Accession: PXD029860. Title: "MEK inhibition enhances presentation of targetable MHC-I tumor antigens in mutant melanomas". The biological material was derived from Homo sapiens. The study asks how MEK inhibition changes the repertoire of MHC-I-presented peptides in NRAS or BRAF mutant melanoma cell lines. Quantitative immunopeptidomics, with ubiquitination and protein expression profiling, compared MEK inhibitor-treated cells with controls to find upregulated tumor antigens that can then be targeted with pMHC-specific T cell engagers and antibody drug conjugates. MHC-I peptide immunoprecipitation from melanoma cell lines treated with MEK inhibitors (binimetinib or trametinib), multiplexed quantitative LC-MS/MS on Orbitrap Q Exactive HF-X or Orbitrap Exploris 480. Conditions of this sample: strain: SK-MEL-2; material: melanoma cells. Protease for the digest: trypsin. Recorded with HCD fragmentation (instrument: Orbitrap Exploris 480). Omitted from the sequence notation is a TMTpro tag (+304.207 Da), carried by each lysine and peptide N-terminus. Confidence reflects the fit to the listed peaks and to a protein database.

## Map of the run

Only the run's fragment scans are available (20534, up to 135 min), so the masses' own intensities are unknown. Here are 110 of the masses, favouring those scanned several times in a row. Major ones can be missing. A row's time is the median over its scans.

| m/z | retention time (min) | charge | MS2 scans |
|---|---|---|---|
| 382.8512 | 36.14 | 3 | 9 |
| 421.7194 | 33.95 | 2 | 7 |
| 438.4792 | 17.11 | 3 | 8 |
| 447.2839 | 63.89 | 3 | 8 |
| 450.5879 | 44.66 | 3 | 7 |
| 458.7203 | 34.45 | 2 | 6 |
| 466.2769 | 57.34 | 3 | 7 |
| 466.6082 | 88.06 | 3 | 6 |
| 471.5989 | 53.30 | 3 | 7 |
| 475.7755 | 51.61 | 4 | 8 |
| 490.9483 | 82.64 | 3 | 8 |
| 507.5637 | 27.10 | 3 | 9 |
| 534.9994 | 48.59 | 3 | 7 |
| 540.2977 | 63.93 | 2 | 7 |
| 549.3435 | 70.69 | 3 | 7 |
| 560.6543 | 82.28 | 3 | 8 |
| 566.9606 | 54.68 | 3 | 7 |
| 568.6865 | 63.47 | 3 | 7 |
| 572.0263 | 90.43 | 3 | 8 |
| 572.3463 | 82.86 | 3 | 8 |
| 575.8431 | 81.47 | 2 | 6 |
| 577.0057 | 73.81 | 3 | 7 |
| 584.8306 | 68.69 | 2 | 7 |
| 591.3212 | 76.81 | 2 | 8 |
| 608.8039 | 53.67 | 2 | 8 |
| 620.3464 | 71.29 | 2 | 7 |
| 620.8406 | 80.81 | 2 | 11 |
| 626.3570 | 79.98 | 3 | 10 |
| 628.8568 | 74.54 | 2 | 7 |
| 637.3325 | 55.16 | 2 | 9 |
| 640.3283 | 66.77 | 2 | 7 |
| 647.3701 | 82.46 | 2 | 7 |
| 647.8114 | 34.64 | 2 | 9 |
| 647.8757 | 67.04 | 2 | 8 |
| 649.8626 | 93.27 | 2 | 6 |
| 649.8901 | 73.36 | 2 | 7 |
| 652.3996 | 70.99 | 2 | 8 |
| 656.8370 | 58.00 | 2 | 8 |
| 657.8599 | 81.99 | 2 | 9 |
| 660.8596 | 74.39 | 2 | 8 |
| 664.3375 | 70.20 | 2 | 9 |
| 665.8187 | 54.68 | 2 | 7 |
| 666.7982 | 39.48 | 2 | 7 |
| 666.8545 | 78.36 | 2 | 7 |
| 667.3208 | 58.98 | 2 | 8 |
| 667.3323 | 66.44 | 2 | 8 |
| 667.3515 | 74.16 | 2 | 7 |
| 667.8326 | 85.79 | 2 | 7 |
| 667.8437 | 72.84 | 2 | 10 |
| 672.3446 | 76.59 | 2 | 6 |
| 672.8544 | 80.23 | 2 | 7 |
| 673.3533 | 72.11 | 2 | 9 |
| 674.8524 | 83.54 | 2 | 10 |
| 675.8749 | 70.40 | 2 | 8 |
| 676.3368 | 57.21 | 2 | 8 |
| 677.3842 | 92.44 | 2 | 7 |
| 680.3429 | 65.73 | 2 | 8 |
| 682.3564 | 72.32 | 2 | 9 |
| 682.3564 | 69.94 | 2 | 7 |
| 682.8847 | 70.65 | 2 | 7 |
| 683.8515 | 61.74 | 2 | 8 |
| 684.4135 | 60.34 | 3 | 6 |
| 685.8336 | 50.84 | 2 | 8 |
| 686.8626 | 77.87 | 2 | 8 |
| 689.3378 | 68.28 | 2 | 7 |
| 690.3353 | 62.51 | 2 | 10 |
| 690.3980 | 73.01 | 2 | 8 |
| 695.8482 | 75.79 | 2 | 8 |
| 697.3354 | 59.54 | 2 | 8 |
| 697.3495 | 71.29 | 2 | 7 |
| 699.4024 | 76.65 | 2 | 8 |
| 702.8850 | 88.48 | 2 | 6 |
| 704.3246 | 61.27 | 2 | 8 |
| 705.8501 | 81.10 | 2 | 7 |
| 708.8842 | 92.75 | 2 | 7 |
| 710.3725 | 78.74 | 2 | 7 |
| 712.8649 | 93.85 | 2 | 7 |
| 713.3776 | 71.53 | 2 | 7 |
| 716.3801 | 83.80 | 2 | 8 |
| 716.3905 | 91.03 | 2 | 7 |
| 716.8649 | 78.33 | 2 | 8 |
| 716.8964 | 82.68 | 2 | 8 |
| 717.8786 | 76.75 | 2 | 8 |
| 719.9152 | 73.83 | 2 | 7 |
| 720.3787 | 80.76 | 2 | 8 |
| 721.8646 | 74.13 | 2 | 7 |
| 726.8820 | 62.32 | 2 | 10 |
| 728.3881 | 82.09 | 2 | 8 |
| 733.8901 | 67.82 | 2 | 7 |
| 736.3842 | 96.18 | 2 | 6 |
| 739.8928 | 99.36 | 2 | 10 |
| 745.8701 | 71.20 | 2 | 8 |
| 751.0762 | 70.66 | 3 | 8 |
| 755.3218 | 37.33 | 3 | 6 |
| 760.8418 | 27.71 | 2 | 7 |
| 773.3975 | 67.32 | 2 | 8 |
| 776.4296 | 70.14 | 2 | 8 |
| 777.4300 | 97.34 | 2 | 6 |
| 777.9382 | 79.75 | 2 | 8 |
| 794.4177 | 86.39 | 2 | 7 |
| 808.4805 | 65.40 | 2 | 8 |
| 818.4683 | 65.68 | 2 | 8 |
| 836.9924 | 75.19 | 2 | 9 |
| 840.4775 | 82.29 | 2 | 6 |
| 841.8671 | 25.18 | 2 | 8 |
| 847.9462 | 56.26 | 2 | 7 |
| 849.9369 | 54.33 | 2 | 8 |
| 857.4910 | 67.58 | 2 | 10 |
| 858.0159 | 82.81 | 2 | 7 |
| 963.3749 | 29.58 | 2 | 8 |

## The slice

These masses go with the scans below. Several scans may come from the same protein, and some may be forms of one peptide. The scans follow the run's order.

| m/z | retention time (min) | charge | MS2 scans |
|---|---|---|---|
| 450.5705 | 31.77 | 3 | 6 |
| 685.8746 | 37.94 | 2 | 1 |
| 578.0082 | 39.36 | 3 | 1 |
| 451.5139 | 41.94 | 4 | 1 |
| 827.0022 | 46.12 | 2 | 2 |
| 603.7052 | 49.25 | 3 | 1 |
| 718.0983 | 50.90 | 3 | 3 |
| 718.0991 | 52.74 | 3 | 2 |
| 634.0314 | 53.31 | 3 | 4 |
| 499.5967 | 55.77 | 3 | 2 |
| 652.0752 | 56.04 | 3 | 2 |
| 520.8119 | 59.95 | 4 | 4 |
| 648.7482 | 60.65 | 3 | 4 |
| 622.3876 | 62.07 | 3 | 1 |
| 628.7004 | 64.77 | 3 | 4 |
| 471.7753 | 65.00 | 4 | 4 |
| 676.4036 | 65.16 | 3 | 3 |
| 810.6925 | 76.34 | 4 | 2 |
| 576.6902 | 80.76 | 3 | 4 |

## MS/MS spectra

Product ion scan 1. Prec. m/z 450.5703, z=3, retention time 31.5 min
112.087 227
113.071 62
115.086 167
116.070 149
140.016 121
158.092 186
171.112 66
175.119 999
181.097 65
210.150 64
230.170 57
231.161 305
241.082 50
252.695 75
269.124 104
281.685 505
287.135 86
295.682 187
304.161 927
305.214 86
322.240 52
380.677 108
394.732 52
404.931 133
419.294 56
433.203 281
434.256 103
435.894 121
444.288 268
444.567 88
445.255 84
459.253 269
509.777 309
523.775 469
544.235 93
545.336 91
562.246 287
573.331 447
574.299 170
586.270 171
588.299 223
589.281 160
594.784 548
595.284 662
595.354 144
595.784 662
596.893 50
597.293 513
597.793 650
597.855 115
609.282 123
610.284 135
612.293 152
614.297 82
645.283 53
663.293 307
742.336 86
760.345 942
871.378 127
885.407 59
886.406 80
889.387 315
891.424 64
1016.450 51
Explained peaks: y_1+ +R = 175.119, y_2+ +E = 304.161, y_3+ +E = 433.203, y_4+ +E = 562.246, y_5+ +T = 663.293, y_6+ +P = 760.345, y_6++ = 380.677, y_7+ +E = 889.387, b_1++ +R = 231.161, b_2++ +E = 295.682, b_4++ +PT = 394.732, b_5++ +E = 459.253, b_6++ +E = 523.775, b_7++ +E = 588.299, y_1-NH3+ = 158.092, y_2-NH3+ = 287.135, y_4-H2O+ = 544.235, y_5-H2O+ = 645.283, y_6-H2O+ = 742.336, y_7-H2O+ = 871.378, b_2-NH3+ = 573.331, parent-H2O+++ = 444.567, imm R-NH3 = 112.087, cleaved tag = 305.214
Best match: REPTEEER
Certainty: almost certain
From: Eukaryotic translation initiation factor 4H (EIF4H, Q15056)

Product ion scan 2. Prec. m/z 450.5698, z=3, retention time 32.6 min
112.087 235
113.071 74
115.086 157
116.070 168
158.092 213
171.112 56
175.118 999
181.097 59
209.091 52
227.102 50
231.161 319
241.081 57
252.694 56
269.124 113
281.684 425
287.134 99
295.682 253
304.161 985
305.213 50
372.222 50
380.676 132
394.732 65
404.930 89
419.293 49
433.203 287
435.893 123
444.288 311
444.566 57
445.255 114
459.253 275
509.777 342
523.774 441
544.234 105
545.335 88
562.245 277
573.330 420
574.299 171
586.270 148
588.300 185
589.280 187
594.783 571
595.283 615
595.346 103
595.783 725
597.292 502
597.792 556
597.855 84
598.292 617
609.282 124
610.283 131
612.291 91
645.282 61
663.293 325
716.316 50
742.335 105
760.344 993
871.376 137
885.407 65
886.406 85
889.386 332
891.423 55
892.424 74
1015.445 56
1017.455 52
The same precursor as scan 1. Recurring here: scan 1's y_1+, y_2+, y_3+, y_4+, y_5+, y_6+, y_6++ and y_7+.
Explained peaks: y_1+ +R = 175.118, y_2+ +E = 304.161, y_3+ +E = 433.203, y_4+ +E = 562.245, y_5+ +T = 663.293, y_6+ +P = 760.344, y_6++ = 380.676, y_7+ +E = 889.386, b_1++ +R = 231.161, b_2++ +E = 295.682, b_4++ +PT = 394.732, b_5++ +E = 459.253, b_6++ +E = 523.774, b_7++ +E = 588.300, y_1-NH3+ = 158.092, y_2-NH3+ = 287.134, y_4-H2O+ = 544.234, y_5-H2O+ = 645.282, y_6-H2O+ = 742.335, y_7-H2O+ = 871.376, b_2-NH3+ = 573.330, parent-H2O+++ = 444.566, EP-H2O internal = 209.091, EP internal = 227.102, imm R-NH3 = 112.087, cleaved tag = 305.213
Best match: REPTEEER
Certainty: almost certain
From: Eukaryotic translation initiation factor 4H (EIF4H, Q15056)

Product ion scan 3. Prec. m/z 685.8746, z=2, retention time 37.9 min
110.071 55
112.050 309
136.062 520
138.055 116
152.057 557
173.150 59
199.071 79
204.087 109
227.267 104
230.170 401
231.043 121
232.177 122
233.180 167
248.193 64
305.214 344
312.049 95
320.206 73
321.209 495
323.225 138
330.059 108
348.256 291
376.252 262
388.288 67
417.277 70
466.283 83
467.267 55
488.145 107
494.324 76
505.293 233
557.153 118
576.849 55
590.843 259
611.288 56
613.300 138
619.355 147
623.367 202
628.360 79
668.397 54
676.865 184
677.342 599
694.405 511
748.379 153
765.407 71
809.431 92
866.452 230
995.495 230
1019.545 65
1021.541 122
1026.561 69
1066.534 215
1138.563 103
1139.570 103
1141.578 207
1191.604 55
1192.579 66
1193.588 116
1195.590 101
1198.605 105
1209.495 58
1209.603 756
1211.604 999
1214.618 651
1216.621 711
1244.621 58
Explained peaks: y_3+ +KGD = 623.367, y_4+ +A = 694.405, y_5+ +D = 809.431, y_6+ +G = 866.452, y_7+ +E = 995.495, b_1+ +A = 376.252, b_2+ +E = 505.293, b_4+ +GD = 677.342, b_5+ +A = 748.379, b_6++ +K = 590.843, b_7++ +G = 619.355, a_1+ = 348.256, parent-H2O++ = 676.865, cleaved tag = 305.214
Best match: AEGDAKGD
Certainty: almost certain
From: Non-histone chromosomal protein HMG-17 (HMGN2, P05204)

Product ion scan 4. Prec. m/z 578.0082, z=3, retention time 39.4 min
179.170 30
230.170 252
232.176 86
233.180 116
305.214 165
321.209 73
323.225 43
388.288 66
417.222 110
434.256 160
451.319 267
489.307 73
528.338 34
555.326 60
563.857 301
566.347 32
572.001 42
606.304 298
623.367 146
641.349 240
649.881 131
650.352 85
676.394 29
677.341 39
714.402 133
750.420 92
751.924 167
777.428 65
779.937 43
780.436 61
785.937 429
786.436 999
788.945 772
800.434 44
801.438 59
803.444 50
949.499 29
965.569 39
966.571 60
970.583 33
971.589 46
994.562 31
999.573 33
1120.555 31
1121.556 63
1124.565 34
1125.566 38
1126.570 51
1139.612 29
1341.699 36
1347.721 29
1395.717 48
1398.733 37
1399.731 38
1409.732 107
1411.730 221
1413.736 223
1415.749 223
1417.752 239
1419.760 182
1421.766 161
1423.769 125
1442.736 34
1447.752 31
Explained peaks: y_1+ +K = 451.319, y_2+ +D = 566.347, y_3+ +G = 623.367, y_4++ +K = 528.338, y_5++ +A = 563.857, y_7++ +GD = 649.881, b_1+ +E = 434.256, b_3+ +GD = 606.304, b_4+ +A = 677.341, b_5++ +K = 555.326, b_7++ +GD = 641.349, parent-H2O+++ = 572.001, GDAK internal = 676.394, cleaved tag = 305.214
Best match: EGDAKGDK
Certainty: almost certain
From: Non-histone chromosomal protein HMG-17 (HMGN2, P05204)

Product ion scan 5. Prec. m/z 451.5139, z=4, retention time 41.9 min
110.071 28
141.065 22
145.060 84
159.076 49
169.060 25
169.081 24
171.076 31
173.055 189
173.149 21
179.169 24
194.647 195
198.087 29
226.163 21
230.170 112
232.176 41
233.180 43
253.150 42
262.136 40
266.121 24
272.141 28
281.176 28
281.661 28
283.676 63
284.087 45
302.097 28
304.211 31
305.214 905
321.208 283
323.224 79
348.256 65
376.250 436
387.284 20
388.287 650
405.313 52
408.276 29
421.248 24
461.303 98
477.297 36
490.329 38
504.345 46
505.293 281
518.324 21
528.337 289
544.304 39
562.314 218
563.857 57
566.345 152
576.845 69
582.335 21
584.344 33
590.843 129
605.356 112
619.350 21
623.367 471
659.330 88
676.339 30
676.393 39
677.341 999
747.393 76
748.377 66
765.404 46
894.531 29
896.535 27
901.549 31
Compared with scan 4, this peptide measures about 71.02 Da heavier. Shared peaks include scan 4's y_2+, y_3+, y_4++ and y_5++. Shifted by that mass, divided by the ion's charge: scan 4's b_1+ to 505.293 (b_2+ here), b_3+ to 677.341 (b_4+ here), b_4+ to 748.377 (b_5+ here), b_5++ to 590.843 (b_6++ here).
Explained peaks: y_1++ +K = 226.163, y_2+ +D = 566.345, y_2++ = 283.676, y_3+ +G = 623.367, y_4++ +K = 528.337, y_5++ +A = 563.857, b_1+ +A = 376.250, b_2+ +E = 505.293, b_3+ +G = 562.314, b_4+ +D = 677.341, b_5+ +A = 748.377, b_6++ +K = 590.843, b_7++ +G = 619.350, y_3-H2O+ = 605.356, b_3-H2O+ = 544.304, b_4-H2O+ = 659.330, b_6-NH3++ = 582.335, a_1+ = 348.256, a_2+ = 477.297, GD-CO internal = 145.060, GD internal = 173.055, EGD-H2O internal = 284.087, EGD internal = 302.097, KG internal = 490.329, AK internal = 504.345, GDAK internal = 676.393, cleaved tag = 305.214
Best match: AEGDAKGDK
Certainty: almost certain
From: Non-histone chromosomal protein HMG-17 (HMGN2, P05204)

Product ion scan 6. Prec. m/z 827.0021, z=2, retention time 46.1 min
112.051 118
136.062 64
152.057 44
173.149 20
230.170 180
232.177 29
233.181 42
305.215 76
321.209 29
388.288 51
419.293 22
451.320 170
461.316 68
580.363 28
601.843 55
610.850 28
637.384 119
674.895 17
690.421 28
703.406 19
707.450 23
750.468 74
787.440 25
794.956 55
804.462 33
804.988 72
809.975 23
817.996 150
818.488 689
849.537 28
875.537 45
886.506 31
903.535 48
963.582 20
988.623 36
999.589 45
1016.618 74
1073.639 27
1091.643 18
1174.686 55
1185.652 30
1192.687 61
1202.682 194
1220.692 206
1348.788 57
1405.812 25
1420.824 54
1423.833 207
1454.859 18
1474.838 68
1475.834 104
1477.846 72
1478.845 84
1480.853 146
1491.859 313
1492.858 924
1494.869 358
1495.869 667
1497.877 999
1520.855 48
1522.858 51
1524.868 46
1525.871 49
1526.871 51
Explained peaks: y_1+ +K = 451.320, y_2+ +E = 580.363, y_3+ +G = 637.384, y_4+ +L = 750.468, y_5+ +V = 849.537, y_6+ +N = 963.582, y_7+ +Q = 1091.643, y_8+ +T = 1192.687, b_1+ +R = 461.316, b_3+ +TQ = 690.421, b_4+ +N = 804.462, b_5+ +V = 903.535, b_6+ +L = 1016.618, b_7+ +G = 1073.639, b_8+ +E = 1202.682, b_8++ = 601.843, y_8-H2O+ = 1174.686, b_4-NH3+ = 787.440, b_5-NH3+ = 886.506, b_6-NH3+ = 999.589, b_8-NH3+ = 1185.652, a_5+ = 875.537, a_6+ = 988.623, parent-H2O++ = 817.996, parent-NH3++ = 818.488, cleaved tag = 305.215
Best match: RTQNVLGEK
Certainty: almost certain
From: Small ribosomal subunit protein uS3 (RPS3, P23396)

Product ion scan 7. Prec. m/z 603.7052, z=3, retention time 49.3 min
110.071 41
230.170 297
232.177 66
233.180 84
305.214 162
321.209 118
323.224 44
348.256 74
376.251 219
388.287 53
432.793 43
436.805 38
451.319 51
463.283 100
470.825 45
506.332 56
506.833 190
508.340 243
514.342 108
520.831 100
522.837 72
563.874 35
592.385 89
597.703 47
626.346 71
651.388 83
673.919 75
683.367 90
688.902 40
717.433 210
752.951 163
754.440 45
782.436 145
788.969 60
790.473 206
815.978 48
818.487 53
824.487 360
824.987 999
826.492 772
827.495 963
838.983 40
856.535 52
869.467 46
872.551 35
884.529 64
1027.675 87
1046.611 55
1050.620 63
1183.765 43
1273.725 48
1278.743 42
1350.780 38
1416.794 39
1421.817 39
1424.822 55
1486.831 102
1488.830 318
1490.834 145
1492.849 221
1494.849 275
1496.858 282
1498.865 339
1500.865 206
Explained peaks: y_1+ +K = 451.319, y_2+ +G = 508.340, y_3++ +K = 470.825, y_4+ +S = 1027.675, y_4++ = 514.342, y_5++ +V = 563.874, y_6+ +G = 1183.765, y_6++ = 592.385, y_7++ +Y = 673.919, y_8++ +S = 717.433, b_1+ +A = 376.251, b_2+ +S = 463.283, b_3+ +Y = 626.346, b_4+ +G = 683.367, b_5+ +V = 782.436, b_6+ +S = 869.467, b_7++ +K = 651.388, a_1+ = 348.256, a_5+ = 754.440, parent-H2O+++ = 597.703, cleaved tag = 305.214
Best match: ASYGVSKGK
Certainty: almost certain
From: Heterogeneous nuclear ribonucleoprotein U (HNRNPU, Q00839)

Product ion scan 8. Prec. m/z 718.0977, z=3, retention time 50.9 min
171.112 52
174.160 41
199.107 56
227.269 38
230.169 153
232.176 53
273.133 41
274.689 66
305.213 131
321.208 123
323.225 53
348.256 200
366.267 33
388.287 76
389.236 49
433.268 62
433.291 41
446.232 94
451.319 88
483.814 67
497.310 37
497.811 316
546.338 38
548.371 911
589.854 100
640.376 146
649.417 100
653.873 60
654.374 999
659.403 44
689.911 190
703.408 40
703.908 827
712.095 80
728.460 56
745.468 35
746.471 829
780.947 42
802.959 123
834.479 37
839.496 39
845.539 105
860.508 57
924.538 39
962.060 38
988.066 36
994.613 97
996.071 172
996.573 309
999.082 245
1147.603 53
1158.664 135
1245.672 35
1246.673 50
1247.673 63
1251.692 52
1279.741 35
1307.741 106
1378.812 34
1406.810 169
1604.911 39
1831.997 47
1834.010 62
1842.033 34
Explained peaks: y_1+ +K = 451.319, y_2+ +P = 548.371, y_2++ = 274.689, y_3+ +T = 649.417, y_4+ +P = 746.471, y_5+ +V = 845.539, y_8+ +PSE = 1158.664, y_10++ +KE = 860.508, b_1+ +Q = 433.268, b_2++ +K = 433.291, b_3+ +E = 994.613, b_3++ = 497.811, b_4++ +P = 546.338, b_5++ +S = 589.854, b_6+ +E = 1307.741, b_6++ = 654.374, b_7+ +V = 1406.810, b_7++ = 703.908, b_9+ +PT = 1604.911, b_9++ = 802.959, y_4-H2O+ = 728.460, a_6+ = 1279.741, a_7+ = 1378.812, parent-H2O+++ = 712.095, PT-CO internal = 171.112, PT internal = 199.107, KEP internal = 659.403, cleaved tag = 305.213
Best match: QKEPSEVPTPK
Certainty: almost certain
From: High mobility group protein HMG-I/HMG-Y (HMGA1, P17096)

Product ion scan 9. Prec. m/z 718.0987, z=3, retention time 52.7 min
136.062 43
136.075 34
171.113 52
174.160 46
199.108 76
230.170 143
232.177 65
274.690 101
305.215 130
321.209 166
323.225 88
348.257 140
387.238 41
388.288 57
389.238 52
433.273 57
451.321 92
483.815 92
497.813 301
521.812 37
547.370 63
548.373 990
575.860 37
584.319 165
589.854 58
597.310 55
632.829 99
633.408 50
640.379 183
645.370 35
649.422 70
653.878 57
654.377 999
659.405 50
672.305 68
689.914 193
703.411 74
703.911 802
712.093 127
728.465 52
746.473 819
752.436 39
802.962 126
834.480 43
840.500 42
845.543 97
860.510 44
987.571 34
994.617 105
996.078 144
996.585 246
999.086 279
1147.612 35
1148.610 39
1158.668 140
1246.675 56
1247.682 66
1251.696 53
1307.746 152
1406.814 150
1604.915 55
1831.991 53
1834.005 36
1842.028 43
Same precursor as scan 8, but 2 min later. The peaks in common include scan 8's y_1+, y_2+, y_2++, y_3+, y_4+, y_5+, y_8+ and y_10++.
Explained peaks: y_1+ +K = 451.321, y_2+ +P = 548.373, y_2++ = 274.690, y_3+ +T = 649.422, y_4+ +P = 746.473, y_5+ +V = 845.543, y_8+ +PSE = 1158.668, y_10++ +KE = 860.510, b_1+ +Q = 433.273, b_3+ +KE = 994.617, b_3++ = 497.813, b_5++ +PS = 589.854, b_6+ +E = 1307.746, b_6++ = 654.377, b_7+ +V = 1406.814, b_7++ = 703.911, b_8++ +P = 752.436, b_9+ +T = 1604.915, b_9++ = 802.962, y_4-H2O+ = 728.465, b_6-H2O++ = 645.370, parent-H2O+++ = 712.093, PT-CO internal = 171.113, PT internal = 199.108, KEP internal = 659.405, cleaved tag = 305.215
Best match: QKEPSEVPTPK
Certainty: almost certain
From: High mobility group protein HMG-I/HMG-Y (HMGA1, P17096)

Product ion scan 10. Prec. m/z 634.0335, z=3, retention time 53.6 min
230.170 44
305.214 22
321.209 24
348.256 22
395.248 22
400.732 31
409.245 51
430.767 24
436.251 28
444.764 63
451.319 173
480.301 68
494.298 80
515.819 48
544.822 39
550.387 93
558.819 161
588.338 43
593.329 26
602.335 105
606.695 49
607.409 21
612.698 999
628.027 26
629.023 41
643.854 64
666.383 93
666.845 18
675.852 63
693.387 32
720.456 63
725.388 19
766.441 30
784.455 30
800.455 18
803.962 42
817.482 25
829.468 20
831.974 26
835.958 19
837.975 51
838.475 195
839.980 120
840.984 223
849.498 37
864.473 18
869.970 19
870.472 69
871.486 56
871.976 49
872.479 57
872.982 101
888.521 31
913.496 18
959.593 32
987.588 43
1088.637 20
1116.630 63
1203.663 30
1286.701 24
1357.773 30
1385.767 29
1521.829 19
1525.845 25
Explained peaks: y_1+ +K = 451.319, y_2+ +V = 550.387, y_4+ +SM[+15.9949] = 784.455, y_5+ +E = 913.496, b_4+ = 817.482, b_4++ = 409.245, b_5+ +A = 888.521, b_5++ = 444.764, b_6+ +V = 987.588, b_6++ = 494.298, b_7+ +E = 1116.630, b_7++ = 558.819, b_8+ +S = 1203.663, b_8++ = 602.335, b_9++ +M[+15.9949] = 675.852, b_10++ +V = 725.388, y_4-CH4SO+ = 720.456, y_4-H2O+ = 766.441, y_5-CH4SO+ = 849.498, b_4-NH3+ = 800.455, b_4-NH3++ = 400.732, b_5-NH3+ = 871.486, b_5-NH3++ = 436.251, b_8-H2O++ = 593.329, b_9-CH4SO+ = 1286.701, b_9-H2O++ = 666.845, b_10-CH4SO+ = 1385.767, a_6+ = 959.593, a_7+ = 1088.637, parent-CH4SO+++ = 612.698, parent-H2O+++ = 628.027, cleaved tag = 305.214
Best match: RVQEAVESM[+15.9949]VK
Certainty: almost certain
From: Protein FAM136A (FAM136A, Q96C01)

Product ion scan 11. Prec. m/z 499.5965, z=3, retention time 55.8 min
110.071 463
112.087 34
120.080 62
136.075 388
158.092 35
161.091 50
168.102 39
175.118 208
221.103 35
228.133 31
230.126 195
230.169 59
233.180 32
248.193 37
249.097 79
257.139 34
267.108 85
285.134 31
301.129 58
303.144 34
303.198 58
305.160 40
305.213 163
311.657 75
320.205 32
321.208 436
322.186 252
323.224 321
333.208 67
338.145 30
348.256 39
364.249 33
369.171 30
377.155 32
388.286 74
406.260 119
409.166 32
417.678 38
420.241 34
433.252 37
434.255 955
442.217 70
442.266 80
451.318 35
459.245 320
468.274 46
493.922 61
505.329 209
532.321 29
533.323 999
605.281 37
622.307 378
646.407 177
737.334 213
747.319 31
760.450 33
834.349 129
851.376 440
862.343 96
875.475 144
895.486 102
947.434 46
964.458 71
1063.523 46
Explained peaks: y_1+ +R = 175.118, y_2+ +F = 322.186, y_3+ +H = 459.245, y_3++ = 230.126, y_4+ +Y = 622.307, y_4++ = 311.657, y_5+ +D = 737.334, y_5++ = 369.171, y_6+ +N = 851.376, y_7+ +I = 964.458, y_8+ +V = 1063.523, b_1+ +E = 434.255, b_2+ +V = 533.323, b_3+ +I = 646.407, b_4+ +N = 760.450, b_5+ +D = 875.475, y_1-NH3+ = 158.092, y_2-NH3+ = 305.160, y_3-NH3+ = 442.217, y_4-NH3+ = 605.281, y_4-NH3++ = 303.144, y_6-NH3+ = 834.349, y_6-NH3++ = 417.678, y_7-NH3+ = 947.434, a_1+ = 406.260, a_2+ = 505.329, parent-NH3+++ = 493.922, IN internal = 228.133, HF-CO internal = 257.139, HF internal = 285.134, YH internal = 301.129, imm H = 110.071, imm R-NH3 = 112.087, imm F = 120.080, imm Y = 136.075, cleaved tag = 305.213
Best match: EVINDYHFR
Certainty: almost certain
From: Gamma-interferon-inducible protein 16 (IFI16, Q16666) (or a close relative)

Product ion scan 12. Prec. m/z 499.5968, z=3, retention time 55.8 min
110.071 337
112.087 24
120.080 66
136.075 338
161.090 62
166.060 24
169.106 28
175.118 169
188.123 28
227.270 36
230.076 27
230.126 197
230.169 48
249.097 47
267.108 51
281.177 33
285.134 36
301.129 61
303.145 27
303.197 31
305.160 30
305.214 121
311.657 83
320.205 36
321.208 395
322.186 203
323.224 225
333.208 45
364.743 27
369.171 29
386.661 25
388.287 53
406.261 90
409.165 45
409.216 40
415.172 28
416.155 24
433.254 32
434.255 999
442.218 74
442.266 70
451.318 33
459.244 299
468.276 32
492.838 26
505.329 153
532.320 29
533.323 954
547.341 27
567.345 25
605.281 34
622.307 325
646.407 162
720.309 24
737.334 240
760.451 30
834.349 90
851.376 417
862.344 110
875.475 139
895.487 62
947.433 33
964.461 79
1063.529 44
Same precursor as scan 11 and at about the same time. The peaks in common include scan 11's y_3++, y_4+, y_4++, y_5+, y_5++, y_6+, y_7+ and y_8+.
Explained peaks: y_1+ +R = 175.118, y_2+ +F = 322.186, y_3+ +H = 459.244, y_3++ = 230.126, y_4+ +Y = 622.307, y_4++ = 311.657, y_5+ +D = 737.334, y_5++ = 369.171, y_6+ +N = 851.376, y_7+ +I = 964.461, y_8+ +V = 1063.529, b_1+ +E = 434.255, b_2+ +V = 533.323, b_3+ +I = 646.407, b_4+ +N = 760.451, b_5+ +D = 875.475, y_2-NH3+ = 305.160, y_3-NH3+ = 442.218, y_4-NH3+ = 605.281, y_4-NH3++ = 303.145, y_5-NH3+ = 720.309, y_6-NH3+ = 834.349, y_7-NH3+ = 947.433, a_1+ = 406.261, a_2+ = 505.329, ND internal = 230.076, HF internal = 285.134, YH internal = 301.129, DYH internal = 416.155, imm H = 110.071, imm R-NH3 = 112.087, imm F = 120.080, imm Y = 136.075, cleaved tag = 305.214
Best match: EVINDYHFR
Certainty: almost certain
From: Gamma-interferon-inducible protein 16 (IFI16, Q16666) (or a close relative)

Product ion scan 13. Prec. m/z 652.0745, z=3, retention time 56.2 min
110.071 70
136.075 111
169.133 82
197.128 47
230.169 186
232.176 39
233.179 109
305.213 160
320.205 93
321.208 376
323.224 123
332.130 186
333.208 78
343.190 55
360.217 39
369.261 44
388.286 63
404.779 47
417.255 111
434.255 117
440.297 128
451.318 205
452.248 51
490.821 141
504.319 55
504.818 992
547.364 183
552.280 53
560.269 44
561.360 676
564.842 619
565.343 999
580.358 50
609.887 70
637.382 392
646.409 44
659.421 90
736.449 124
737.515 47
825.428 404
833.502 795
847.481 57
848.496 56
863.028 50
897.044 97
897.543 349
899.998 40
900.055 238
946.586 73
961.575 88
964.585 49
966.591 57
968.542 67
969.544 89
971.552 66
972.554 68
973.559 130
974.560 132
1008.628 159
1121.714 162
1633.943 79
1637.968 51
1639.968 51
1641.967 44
Explained peaks: none
Best match: unidentified

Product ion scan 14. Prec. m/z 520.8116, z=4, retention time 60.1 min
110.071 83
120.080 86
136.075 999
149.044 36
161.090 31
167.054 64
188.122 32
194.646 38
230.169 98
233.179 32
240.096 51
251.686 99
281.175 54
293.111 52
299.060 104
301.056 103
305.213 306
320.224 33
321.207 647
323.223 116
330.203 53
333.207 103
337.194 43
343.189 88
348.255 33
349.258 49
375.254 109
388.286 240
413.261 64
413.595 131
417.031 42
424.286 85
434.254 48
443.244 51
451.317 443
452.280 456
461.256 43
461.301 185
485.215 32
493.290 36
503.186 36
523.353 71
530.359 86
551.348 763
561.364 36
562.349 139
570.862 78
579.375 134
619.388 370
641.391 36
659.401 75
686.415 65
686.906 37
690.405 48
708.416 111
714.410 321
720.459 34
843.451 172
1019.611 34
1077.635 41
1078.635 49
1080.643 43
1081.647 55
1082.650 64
Explained peaks: y_1+ +K = 451.317, y_2+ +Q = 579.375, y_3+ +E = 708.416, y_4++ +K = 570.862, y_5++ +P = 619.388, y_5+++ = 413.261, b_1+ +F = 452.280, b_2+ +V = 551.348, b_3+ +Y = 714.410, b_4+ +E = 843.451, b_6++ +PK = 686.906, y_2-H2O+ = 561.364, y_2-NH3+ = 562.349, y_3-H2O+ = 690.405, a_1+ = 424.286, a_2+ = 523.353, a_3+ = 686.415, YE internal = 293.111, PK internal = 530.359, EPK-H2O internal = 641.391, EPK internal = 659.401, imm F = 120.080, imm Y = 136.075, cleaved tag = 305.213
Best match: FVYEPKEQK
Certainty: almost certain
From: Gamma-interferon-inducible protein 16 (IFI16, Q16666)

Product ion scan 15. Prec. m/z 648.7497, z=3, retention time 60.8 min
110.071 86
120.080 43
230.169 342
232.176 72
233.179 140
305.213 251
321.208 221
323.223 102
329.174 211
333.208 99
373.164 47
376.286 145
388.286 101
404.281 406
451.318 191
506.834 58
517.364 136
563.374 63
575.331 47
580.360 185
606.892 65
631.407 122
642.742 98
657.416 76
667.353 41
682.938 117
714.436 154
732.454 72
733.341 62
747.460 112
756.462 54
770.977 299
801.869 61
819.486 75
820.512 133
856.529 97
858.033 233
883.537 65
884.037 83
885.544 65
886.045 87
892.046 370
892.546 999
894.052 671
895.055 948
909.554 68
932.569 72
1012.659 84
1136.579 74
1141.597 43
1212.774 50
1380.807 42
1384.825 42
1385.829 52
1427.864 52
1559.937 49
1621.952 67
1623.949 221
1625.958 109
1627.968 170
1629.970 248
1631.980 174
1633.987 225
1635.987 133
Explained peaks: y_1+ +K = 451.318, y_2+ +E = 580.360, y_3+ +K = 1012.659, y_3++ = 506.834, y_4++ +L = 563.374, y_5+ +S = 1212.774, y_5++ = 606.892, y_6++ +T = 657.416, y_7+ +N = 1427.864, y_7++ = 714.436, y_8++ +L = 770.977, b_1+ +V = 404.281, b_2+ +L = 517.364, b_3+ +N = 631.407, b_4+ +T = 732.454, b_5+ +S = 819.486, b_6+ +L = 932.569, b_7++ +K = 682.938, b_8++ +E = 747.460, a_1+ = 376.286, parent-H2O+++ = 642.742, cleaved tag = 305.213
Best match: VLNTSLKEK
Certainty: almost certain
From: Gamma-interferon-inducible protein 16 (IFI16, Q16666)

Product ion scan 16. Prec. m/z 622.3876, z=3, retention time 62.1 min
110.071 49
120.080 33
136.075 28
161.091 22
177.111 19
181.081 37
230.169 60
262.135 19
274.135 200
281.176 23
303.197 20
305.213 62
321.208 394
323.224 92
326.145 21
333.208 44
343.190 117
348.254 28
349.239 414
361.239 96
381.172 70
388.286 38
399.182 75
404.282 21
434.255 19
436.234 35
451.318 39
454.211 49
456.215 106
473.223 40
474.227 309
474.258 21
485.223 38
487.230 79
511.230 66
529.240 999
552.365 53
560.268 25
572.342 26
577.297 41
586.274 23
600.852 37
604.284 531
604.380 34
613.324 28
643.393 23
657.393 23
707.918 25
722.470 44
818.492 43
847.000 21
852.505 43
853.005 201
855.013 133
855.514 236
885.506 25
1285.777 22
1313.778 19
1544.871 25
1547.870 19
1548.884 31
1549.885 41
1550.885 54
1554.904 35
Explained peaks: y_1+ +K = 451.318, y_2+ +T = 552.365, y_4+ +GI = 722.470, b_1+ +V = 404.282, b_7++ = 572.342, b_8++ +G = 600.852, b_9+ +I = 1313.778, b_9++ = 657.393, b_10++ +T = 707.918, b_5-NH3+ = 885.506, a_9+ = 1285.777, cleaved tag = 305.213
Best match: VLRDNIQGITK
Certainty: about even
From: Histone H4 (H4C1, P62805), if the peptide is right

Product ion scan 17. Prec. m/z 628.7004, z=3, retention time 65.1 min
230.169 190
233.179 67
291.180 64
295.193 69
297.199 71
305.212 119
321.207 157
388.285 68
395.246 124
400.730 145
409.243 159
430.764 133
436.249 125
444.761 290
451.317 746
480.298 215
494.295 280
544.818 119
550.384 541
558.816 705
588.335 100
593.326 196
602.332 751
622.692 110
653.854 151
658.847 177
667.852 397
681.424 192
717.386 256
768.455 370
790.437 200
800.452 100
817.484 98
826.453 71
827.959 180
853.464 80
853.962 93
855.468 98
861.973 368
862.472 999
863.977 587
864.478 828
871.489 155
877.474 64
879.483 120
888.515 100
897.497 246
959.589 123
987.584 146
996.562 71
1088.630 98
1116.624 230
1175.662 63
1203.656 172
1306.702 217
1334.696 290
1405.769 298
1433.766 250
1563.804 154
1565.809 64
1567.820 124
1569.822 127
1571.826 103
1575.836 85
Against scan 10, the neutral mass is about 16.00 Da lighter. The peaks in common include that scan's b_6+, b_6++, b_7+, b_7++, b_8+, b_8++, y_1+ and y_2+. Moved by the same mass, divided by the ion's charge: scan 10's b_9++ to 667.852, b_10++ to 717.386, y_4+ to 768.455, y_5+ to 897.497.
Explained peaks: y_1+ +K = 451.317, y_2+ +V = 550.384, y_3+ +M = 681.424, y_4+ +S = 768.455, y_5+ +E = 897.497, y_6+ +V = 996.562, b_4+ = 817.484, b_4++ = 409.243, b_5+ +A = 888.515, b_5++ = 444.761, b_6+ +V = 987.584, b_6++ = 494.295, b_7+ +E = 1116.624, b_7++ = 558.816, b_8+ +S = 1203.656, b_8++ = 602.332, b_9+ +M = 1334.696, b_9++ = 667.852, b_10+ +V = 1433.766, b_10++ = 717.386, y_5-H2O+ = 879.483, y_9-H2O+ = 1306.702, y_9-H2O++ = 653.854, y_10-H2O+ = 1405.769, b_4-NH3+ = 800.452, b_4-NH3++ = 400.730, b_5-NH3+ = 871.489, b_5-NH3++ = 436.249, b_8-H2O++ = 593.326, b_9-H2O++ = 658.847, a_6+ = 959.589, a_7+ = 1088.630, a_8+ = 1175.662, parent-H2O+++ = 622.692, cleaved tag = 305.212
Best match: RVQEAVESMVK
Certainty: almost certain
From: Protein FAM136A (FAM136A, Q96C01)

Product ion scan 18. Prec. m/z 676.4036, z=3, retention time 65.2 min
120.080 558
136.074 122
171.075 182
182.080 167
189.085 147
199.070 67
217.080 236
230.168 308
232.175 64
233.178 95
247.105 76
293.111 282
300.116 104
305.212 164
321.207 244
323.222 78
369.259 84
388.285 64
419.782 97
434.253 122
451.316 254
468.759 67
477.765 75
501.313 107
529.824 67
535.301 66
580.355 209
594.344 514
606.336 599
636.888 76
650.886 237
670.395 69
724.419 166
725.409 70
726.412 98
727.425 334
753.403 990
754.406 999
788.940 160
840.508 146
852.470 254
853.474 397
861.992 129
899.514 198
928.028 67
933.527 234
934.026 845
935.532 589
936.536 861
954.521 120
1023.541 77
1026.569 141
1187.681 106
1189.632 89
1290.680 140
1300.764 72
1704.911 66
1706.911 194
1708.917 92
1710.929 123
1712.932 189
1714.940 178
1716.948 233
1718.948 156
Explained peaks: y_1+ +K = 451.316, y_2+ +E = 580.355, y_3+ +F = 727.425, y_4+ +I = 840.508, y_6+ +GE = 1026.569, y_7+ +Y = 1189.632, y_8+ +T = 1290.680, b_1++ +K = 369.259, b_2++ +T = 419.782, b_3++ +Y = 501.313, b_4++ +G = 529.824, b_5+ +E = 1187.681, b_5++ = 594.344, b_6+ +I = 1300.764, b_6++ = 650.886, b_7++ +F = 724.419, b_8++ +E = 788.940, parent-H2O+++ = 670.395, imm F = 120.080, imm Y = 136.074, cleaved tag = 305.212
Best match: KTYGEIFEK
Certainty: almost certain
From: NADH dehydrogenase [ubiquinone] 1 subunit C2 (NDUFC2, O95298)

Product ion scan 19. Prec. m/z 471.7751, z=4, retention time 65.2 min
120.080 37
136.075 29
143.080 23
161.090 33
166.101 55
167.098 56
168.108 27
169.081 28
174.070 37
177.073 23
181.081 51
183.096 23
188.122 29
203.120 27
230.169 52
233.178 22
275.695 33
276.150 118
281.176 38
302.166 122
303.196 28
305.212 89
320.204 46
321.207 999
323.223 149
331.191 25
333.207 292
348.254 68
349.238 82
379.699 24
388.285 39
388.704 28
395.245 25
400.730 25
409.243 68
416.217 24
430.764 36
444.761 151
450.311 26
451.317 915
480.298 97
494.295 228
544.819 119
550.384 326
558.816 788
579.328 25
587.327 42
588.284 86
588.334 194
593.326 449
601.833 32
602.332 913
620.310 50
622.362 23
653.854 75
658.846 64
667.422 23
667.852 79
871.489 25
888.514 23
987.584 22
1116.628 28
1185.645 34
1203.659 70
The same neutral mass as scan 17, in a different charge state and at about the same time. The peaks in common include scan 17's b_6++, b_7+, b_7++, b_8+, b_8++, b_9++, y_1+ and y_2+.
Explained peaks: y_1+ +K = 451.317, y_2+ +V = 550.384, y_2++ = 275.695, b_4++ = 409.243, b_5+ +A = 888.514, b_5++ = 444.761, b_6+ +V = 987.584, b_6++ = 494.295, b_7+ +E = 1116.628, b_7++ = 558.816, b_8+ +S = 1203.659, b_8++ = 602.332, b_9++ +M = 667.852, y_9-H2O++ = 653.854, b_4-NH3++ = 400.730, b_5-NH3+ = 871.489, b_8-H2O+ = 1185.645, b_8-H2O++ = 593.326, b_9-H2O++ = 658.846, cleaved tag = 305.212
Best match: RVQEAVESMVK
Certainty: almost certain
From: Protein FAM136A (FAM136A, Q96C01)

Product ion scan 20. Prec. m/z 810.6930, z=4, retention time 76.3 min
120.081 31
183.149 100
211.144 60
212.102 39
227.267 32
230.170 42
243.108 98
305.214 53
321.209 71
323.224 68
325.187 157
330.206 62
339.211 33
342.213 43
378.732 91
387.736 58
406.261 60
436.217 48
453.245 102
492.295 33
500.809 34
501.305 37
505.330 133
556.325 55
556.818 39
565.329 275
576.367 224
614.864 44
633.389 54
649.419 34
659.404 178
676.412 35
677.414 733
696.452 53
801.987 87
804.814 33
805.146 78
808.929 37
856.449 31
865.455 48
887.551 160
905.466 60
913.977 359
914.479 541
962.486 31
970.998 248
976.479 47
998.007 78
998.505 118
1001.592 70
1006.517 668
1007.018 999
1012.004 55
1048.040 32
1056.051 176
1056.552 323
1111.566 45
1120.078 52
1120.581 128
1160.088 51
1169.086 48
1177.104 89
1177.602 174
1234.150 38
Explained peaks: y_7+ = 856.449, y_16++ = 865.455, y_17++ +P = 913.977, y_18++ +N = 970.998, y_19++ +A = 1006.517, y_20++ +V = 1056.051, y_21++ +Q = 1120.078, y_22++ +N = 1177.104, b_1+ +T = 406.261, b_2+ +V = 505.330, b_3+ +A = 576.367, b_4+ +T = 677.414, b_6+ +PL = 887.551, b_7+ +N = 1001.592, y_17-NH3++ = 905.466, y_18-NH3++ = 962.486, y_19-NH3++ = 998.007, y_21-NH3++ = 1111.566, b_4-H2O+ = 659.404, a_4+ = 649.419, PL-CO internal = 183.149, PL internal = 211.144, NP internal = 212.102, NQ internal = 243.108, PLN internal = 325.187, PLNQ internal = 453.245, imm F = 120.081, cleaved tag = 305.214, y_17++ isotope = 914.479, y_19-NH3++ isotope = 998.505, y_19++ isotope = 1007.018, y_20++ isotope = 1056.552, y_21++ isotope = 1120.581, y_22++ isotope = 1177.602
Best match: TVATPLNQVANPNSAIFGGARPREEVVQ
Certainty: highly likely
From: Eukaryotic translation initiation factor 4H (EIF4H, Q15056)

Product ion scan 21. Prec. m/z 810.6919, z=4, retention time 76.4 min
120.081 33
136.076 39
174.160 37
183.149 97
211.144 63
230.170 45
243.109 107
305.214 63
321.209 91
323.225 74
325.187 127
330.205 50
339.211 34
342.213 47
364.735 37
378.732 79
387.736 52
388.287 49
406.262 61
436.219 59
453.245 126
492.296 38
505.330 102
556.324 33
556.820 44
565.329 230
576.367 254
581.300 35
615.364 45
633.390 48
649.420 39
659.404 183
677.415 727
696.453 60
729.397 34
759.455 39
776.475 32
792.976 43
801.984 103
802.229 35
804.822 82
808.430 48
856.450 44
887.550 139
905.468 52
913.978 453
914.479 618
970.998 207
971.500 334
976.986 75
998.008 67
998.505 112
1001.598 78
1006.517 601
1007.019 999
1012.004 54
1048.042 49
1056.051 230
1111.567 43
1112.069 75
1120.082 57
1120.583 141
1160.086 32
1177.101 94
The same precursor as scan 20 and at about the same time. Recurring here: scan 20's b_7+, y_7+, y_17++, y_18++, y_19++, y_20++, y_21++ and y_22++.
Explained peaks: y_7+ = 856.450, y_13++ = 729.397, y_15++ +SA = 808.430, y_17++ +PN = 913.978, y_18++ +N = 970.998, y_19++ +A = 1006.517, y_20++ +V = 1056.051, y_21++ +Q = 1120.082, y_22++ +N = 1177.101, b_1+ +T = 406.262, b_2+ +V = 505.330, b_3+ +A = 576.367, b_4+ +T = 677.415, b_6+ +PL = 887.550, b_7+ +N = 1001.598, y_17-NH3++ = 905.468, y_19-NH3++ = 998.008, y_21-NH3++ = 1111.567, b_4-H2O+ = 659.404, a_4+ = 649.420, PL-CO internal = 183.149, PL internal = 211.144, NQ internal = 243.109, PLN internal = 325.187, PLNQ internal = 453.245, imm F = 120.081, cleaved tag = 305.214, y_17++ isotope = 914.479, y_18++ isotope = 971.500, y_19-NH3++ isotope = 998.505, y_19++ isotope = 1007.019, y_21-NH3++ isotope = 1112.069, y_21++ isotope = 1120.583
Best match: TVATPLNQVANPNSAIFGGARPREEVVQ
Certainty: highly likely
From: Eukaryotic translation initiation factor 4H (EIF4H, Q15056)

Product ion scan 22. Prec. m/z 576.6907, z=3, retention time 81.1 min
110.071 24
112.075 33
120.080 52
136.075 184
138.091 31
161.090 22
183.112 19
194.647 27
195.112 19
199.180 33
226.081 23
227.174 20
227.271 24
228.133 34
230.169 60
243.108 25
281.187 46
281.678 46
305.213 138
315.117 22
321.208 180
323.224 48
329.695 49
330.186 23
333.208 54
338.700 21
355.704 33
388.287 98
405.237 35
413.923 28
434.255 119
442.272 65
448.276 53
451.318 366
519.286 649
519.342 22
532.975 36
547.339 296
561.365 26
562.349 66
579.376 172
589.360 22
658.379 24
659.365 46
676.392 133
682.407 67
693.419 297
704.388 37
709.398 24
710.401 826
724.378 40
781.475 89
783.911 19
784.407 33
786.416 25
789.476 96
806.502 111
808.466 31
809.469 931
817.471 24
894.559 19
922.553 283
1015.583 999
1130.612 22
Explained peaks: y_1+ +K = 451.318, y_2+ +Q = 579.376, y_3+ +N = 693.419, y_4+ +L = 806.502, b_1+ +E = 434.255, b_2+ +L = 547.339, b_3+ +Y = 710.401, b_4+ +V = 809.469, b_5+ +I = 922.553, y_2-H2O+ = 561.365, y_2-NH3+ = 562.349, y_2-NH3++ = 281.678, y_3-NH3+ = 676.392, y_3-NH3++ = 338.700, y_4-NH3+ = 789.476, a_2+ = 519.342, a_3+ = 682.407, a_4+ = 781.475, a_5+ = 894.559, IL-CO internal = 199.180, IL internal = 227.174, LN internal = 228.133, NQ internal = 243.108, imm Y = 136.075, cleaved tag = 305.213
Best match: ELYVILNQK
Certainty: almost certain
From: Vacuolar fusion protein CCZ1 homolog (CCZ1, P86791)

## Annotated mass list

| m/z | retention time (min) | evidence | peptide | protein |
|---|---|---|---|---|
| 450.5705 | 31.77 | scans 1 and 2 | REPTEEER | EIF4H |
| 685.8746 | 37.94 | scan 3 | AEGDAKGD | HMGN2 |
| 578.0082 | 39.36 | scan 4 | EGDAKGDK | HMGN2 |
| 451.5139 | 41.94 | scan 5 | AEGDAKGDK | HMGN2 |
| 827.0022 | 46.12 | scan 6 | RTQNVLGEK | RPS3 |
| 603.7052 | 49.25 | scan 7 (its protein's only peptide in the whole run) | ASYGVSKGK | HNRNPU (rests on one peptide) |
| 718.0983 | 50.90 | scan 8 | QKEPSEVPTPK | HMGA1 |
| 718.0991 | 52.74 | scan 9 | QKEPSEVPTPK | HMGA1 |
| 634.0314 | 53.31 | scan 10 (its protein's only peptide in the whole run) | RVQEAVESM[+15.9949]VK | FAM136A (rests on one peptide) |
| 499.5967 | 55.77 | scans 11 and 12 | EVINDYHFR | IFI16 (or a close relative) |
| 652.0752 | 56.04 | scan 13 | unlabelled | - |
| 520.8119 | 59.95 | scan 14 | FVYEPKEQK | IFI16 |
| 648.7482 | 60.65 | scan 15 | VLNTSLKEK | IFI16 |
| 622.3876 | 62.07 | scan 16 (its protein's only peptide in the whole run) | VLRDNIQGITK (uncertain) | H4C1, if the peptide is right (rests on one peptide) |
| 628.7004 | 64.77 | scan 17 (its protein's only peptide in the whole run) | RVQEAVESMVK | FAM136A (rests on one peptide) |
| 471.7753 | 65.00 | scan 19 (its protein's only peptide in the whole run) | RVQEAVESMVK | FAM136A (rests on one peptide) |
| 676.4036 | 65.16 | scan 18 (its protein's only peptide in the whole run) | KTYGEIFEK | NDUFC2 (rests on one peptide) |
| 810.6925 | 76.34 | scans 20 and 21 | TVATPLNQVANPNSAIFGGARPREEVVQ | EIF4H |
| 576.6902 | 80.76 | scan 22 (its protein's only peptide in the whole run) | ELYVILNQK | CCZ1 (rests on one peptide) |

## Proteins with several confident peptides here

- Scans 1, 2, 20 and 21: 2 peptides of Eukaryotic translation initiation factor 4H (EIF4H, Q15056). These scans cover residues 198-205 and 217-244 of its 248 residues.
- Scans 3, 4 and 5: 3 peptides of Non-histone chromosomal protein HMG-17 (HMGN2, P05204). These scans cover residues 6-14 of its 90 residues.
- Scans 11, 12, 14 and 15: 3 peptides of Gamma-interferon-inducible protein 16 (IFI16, Q16666). These scans cover residues 15-23, 244-252 and 589-597 of its 785 residues. 1 of the peptides could also come from a close relative.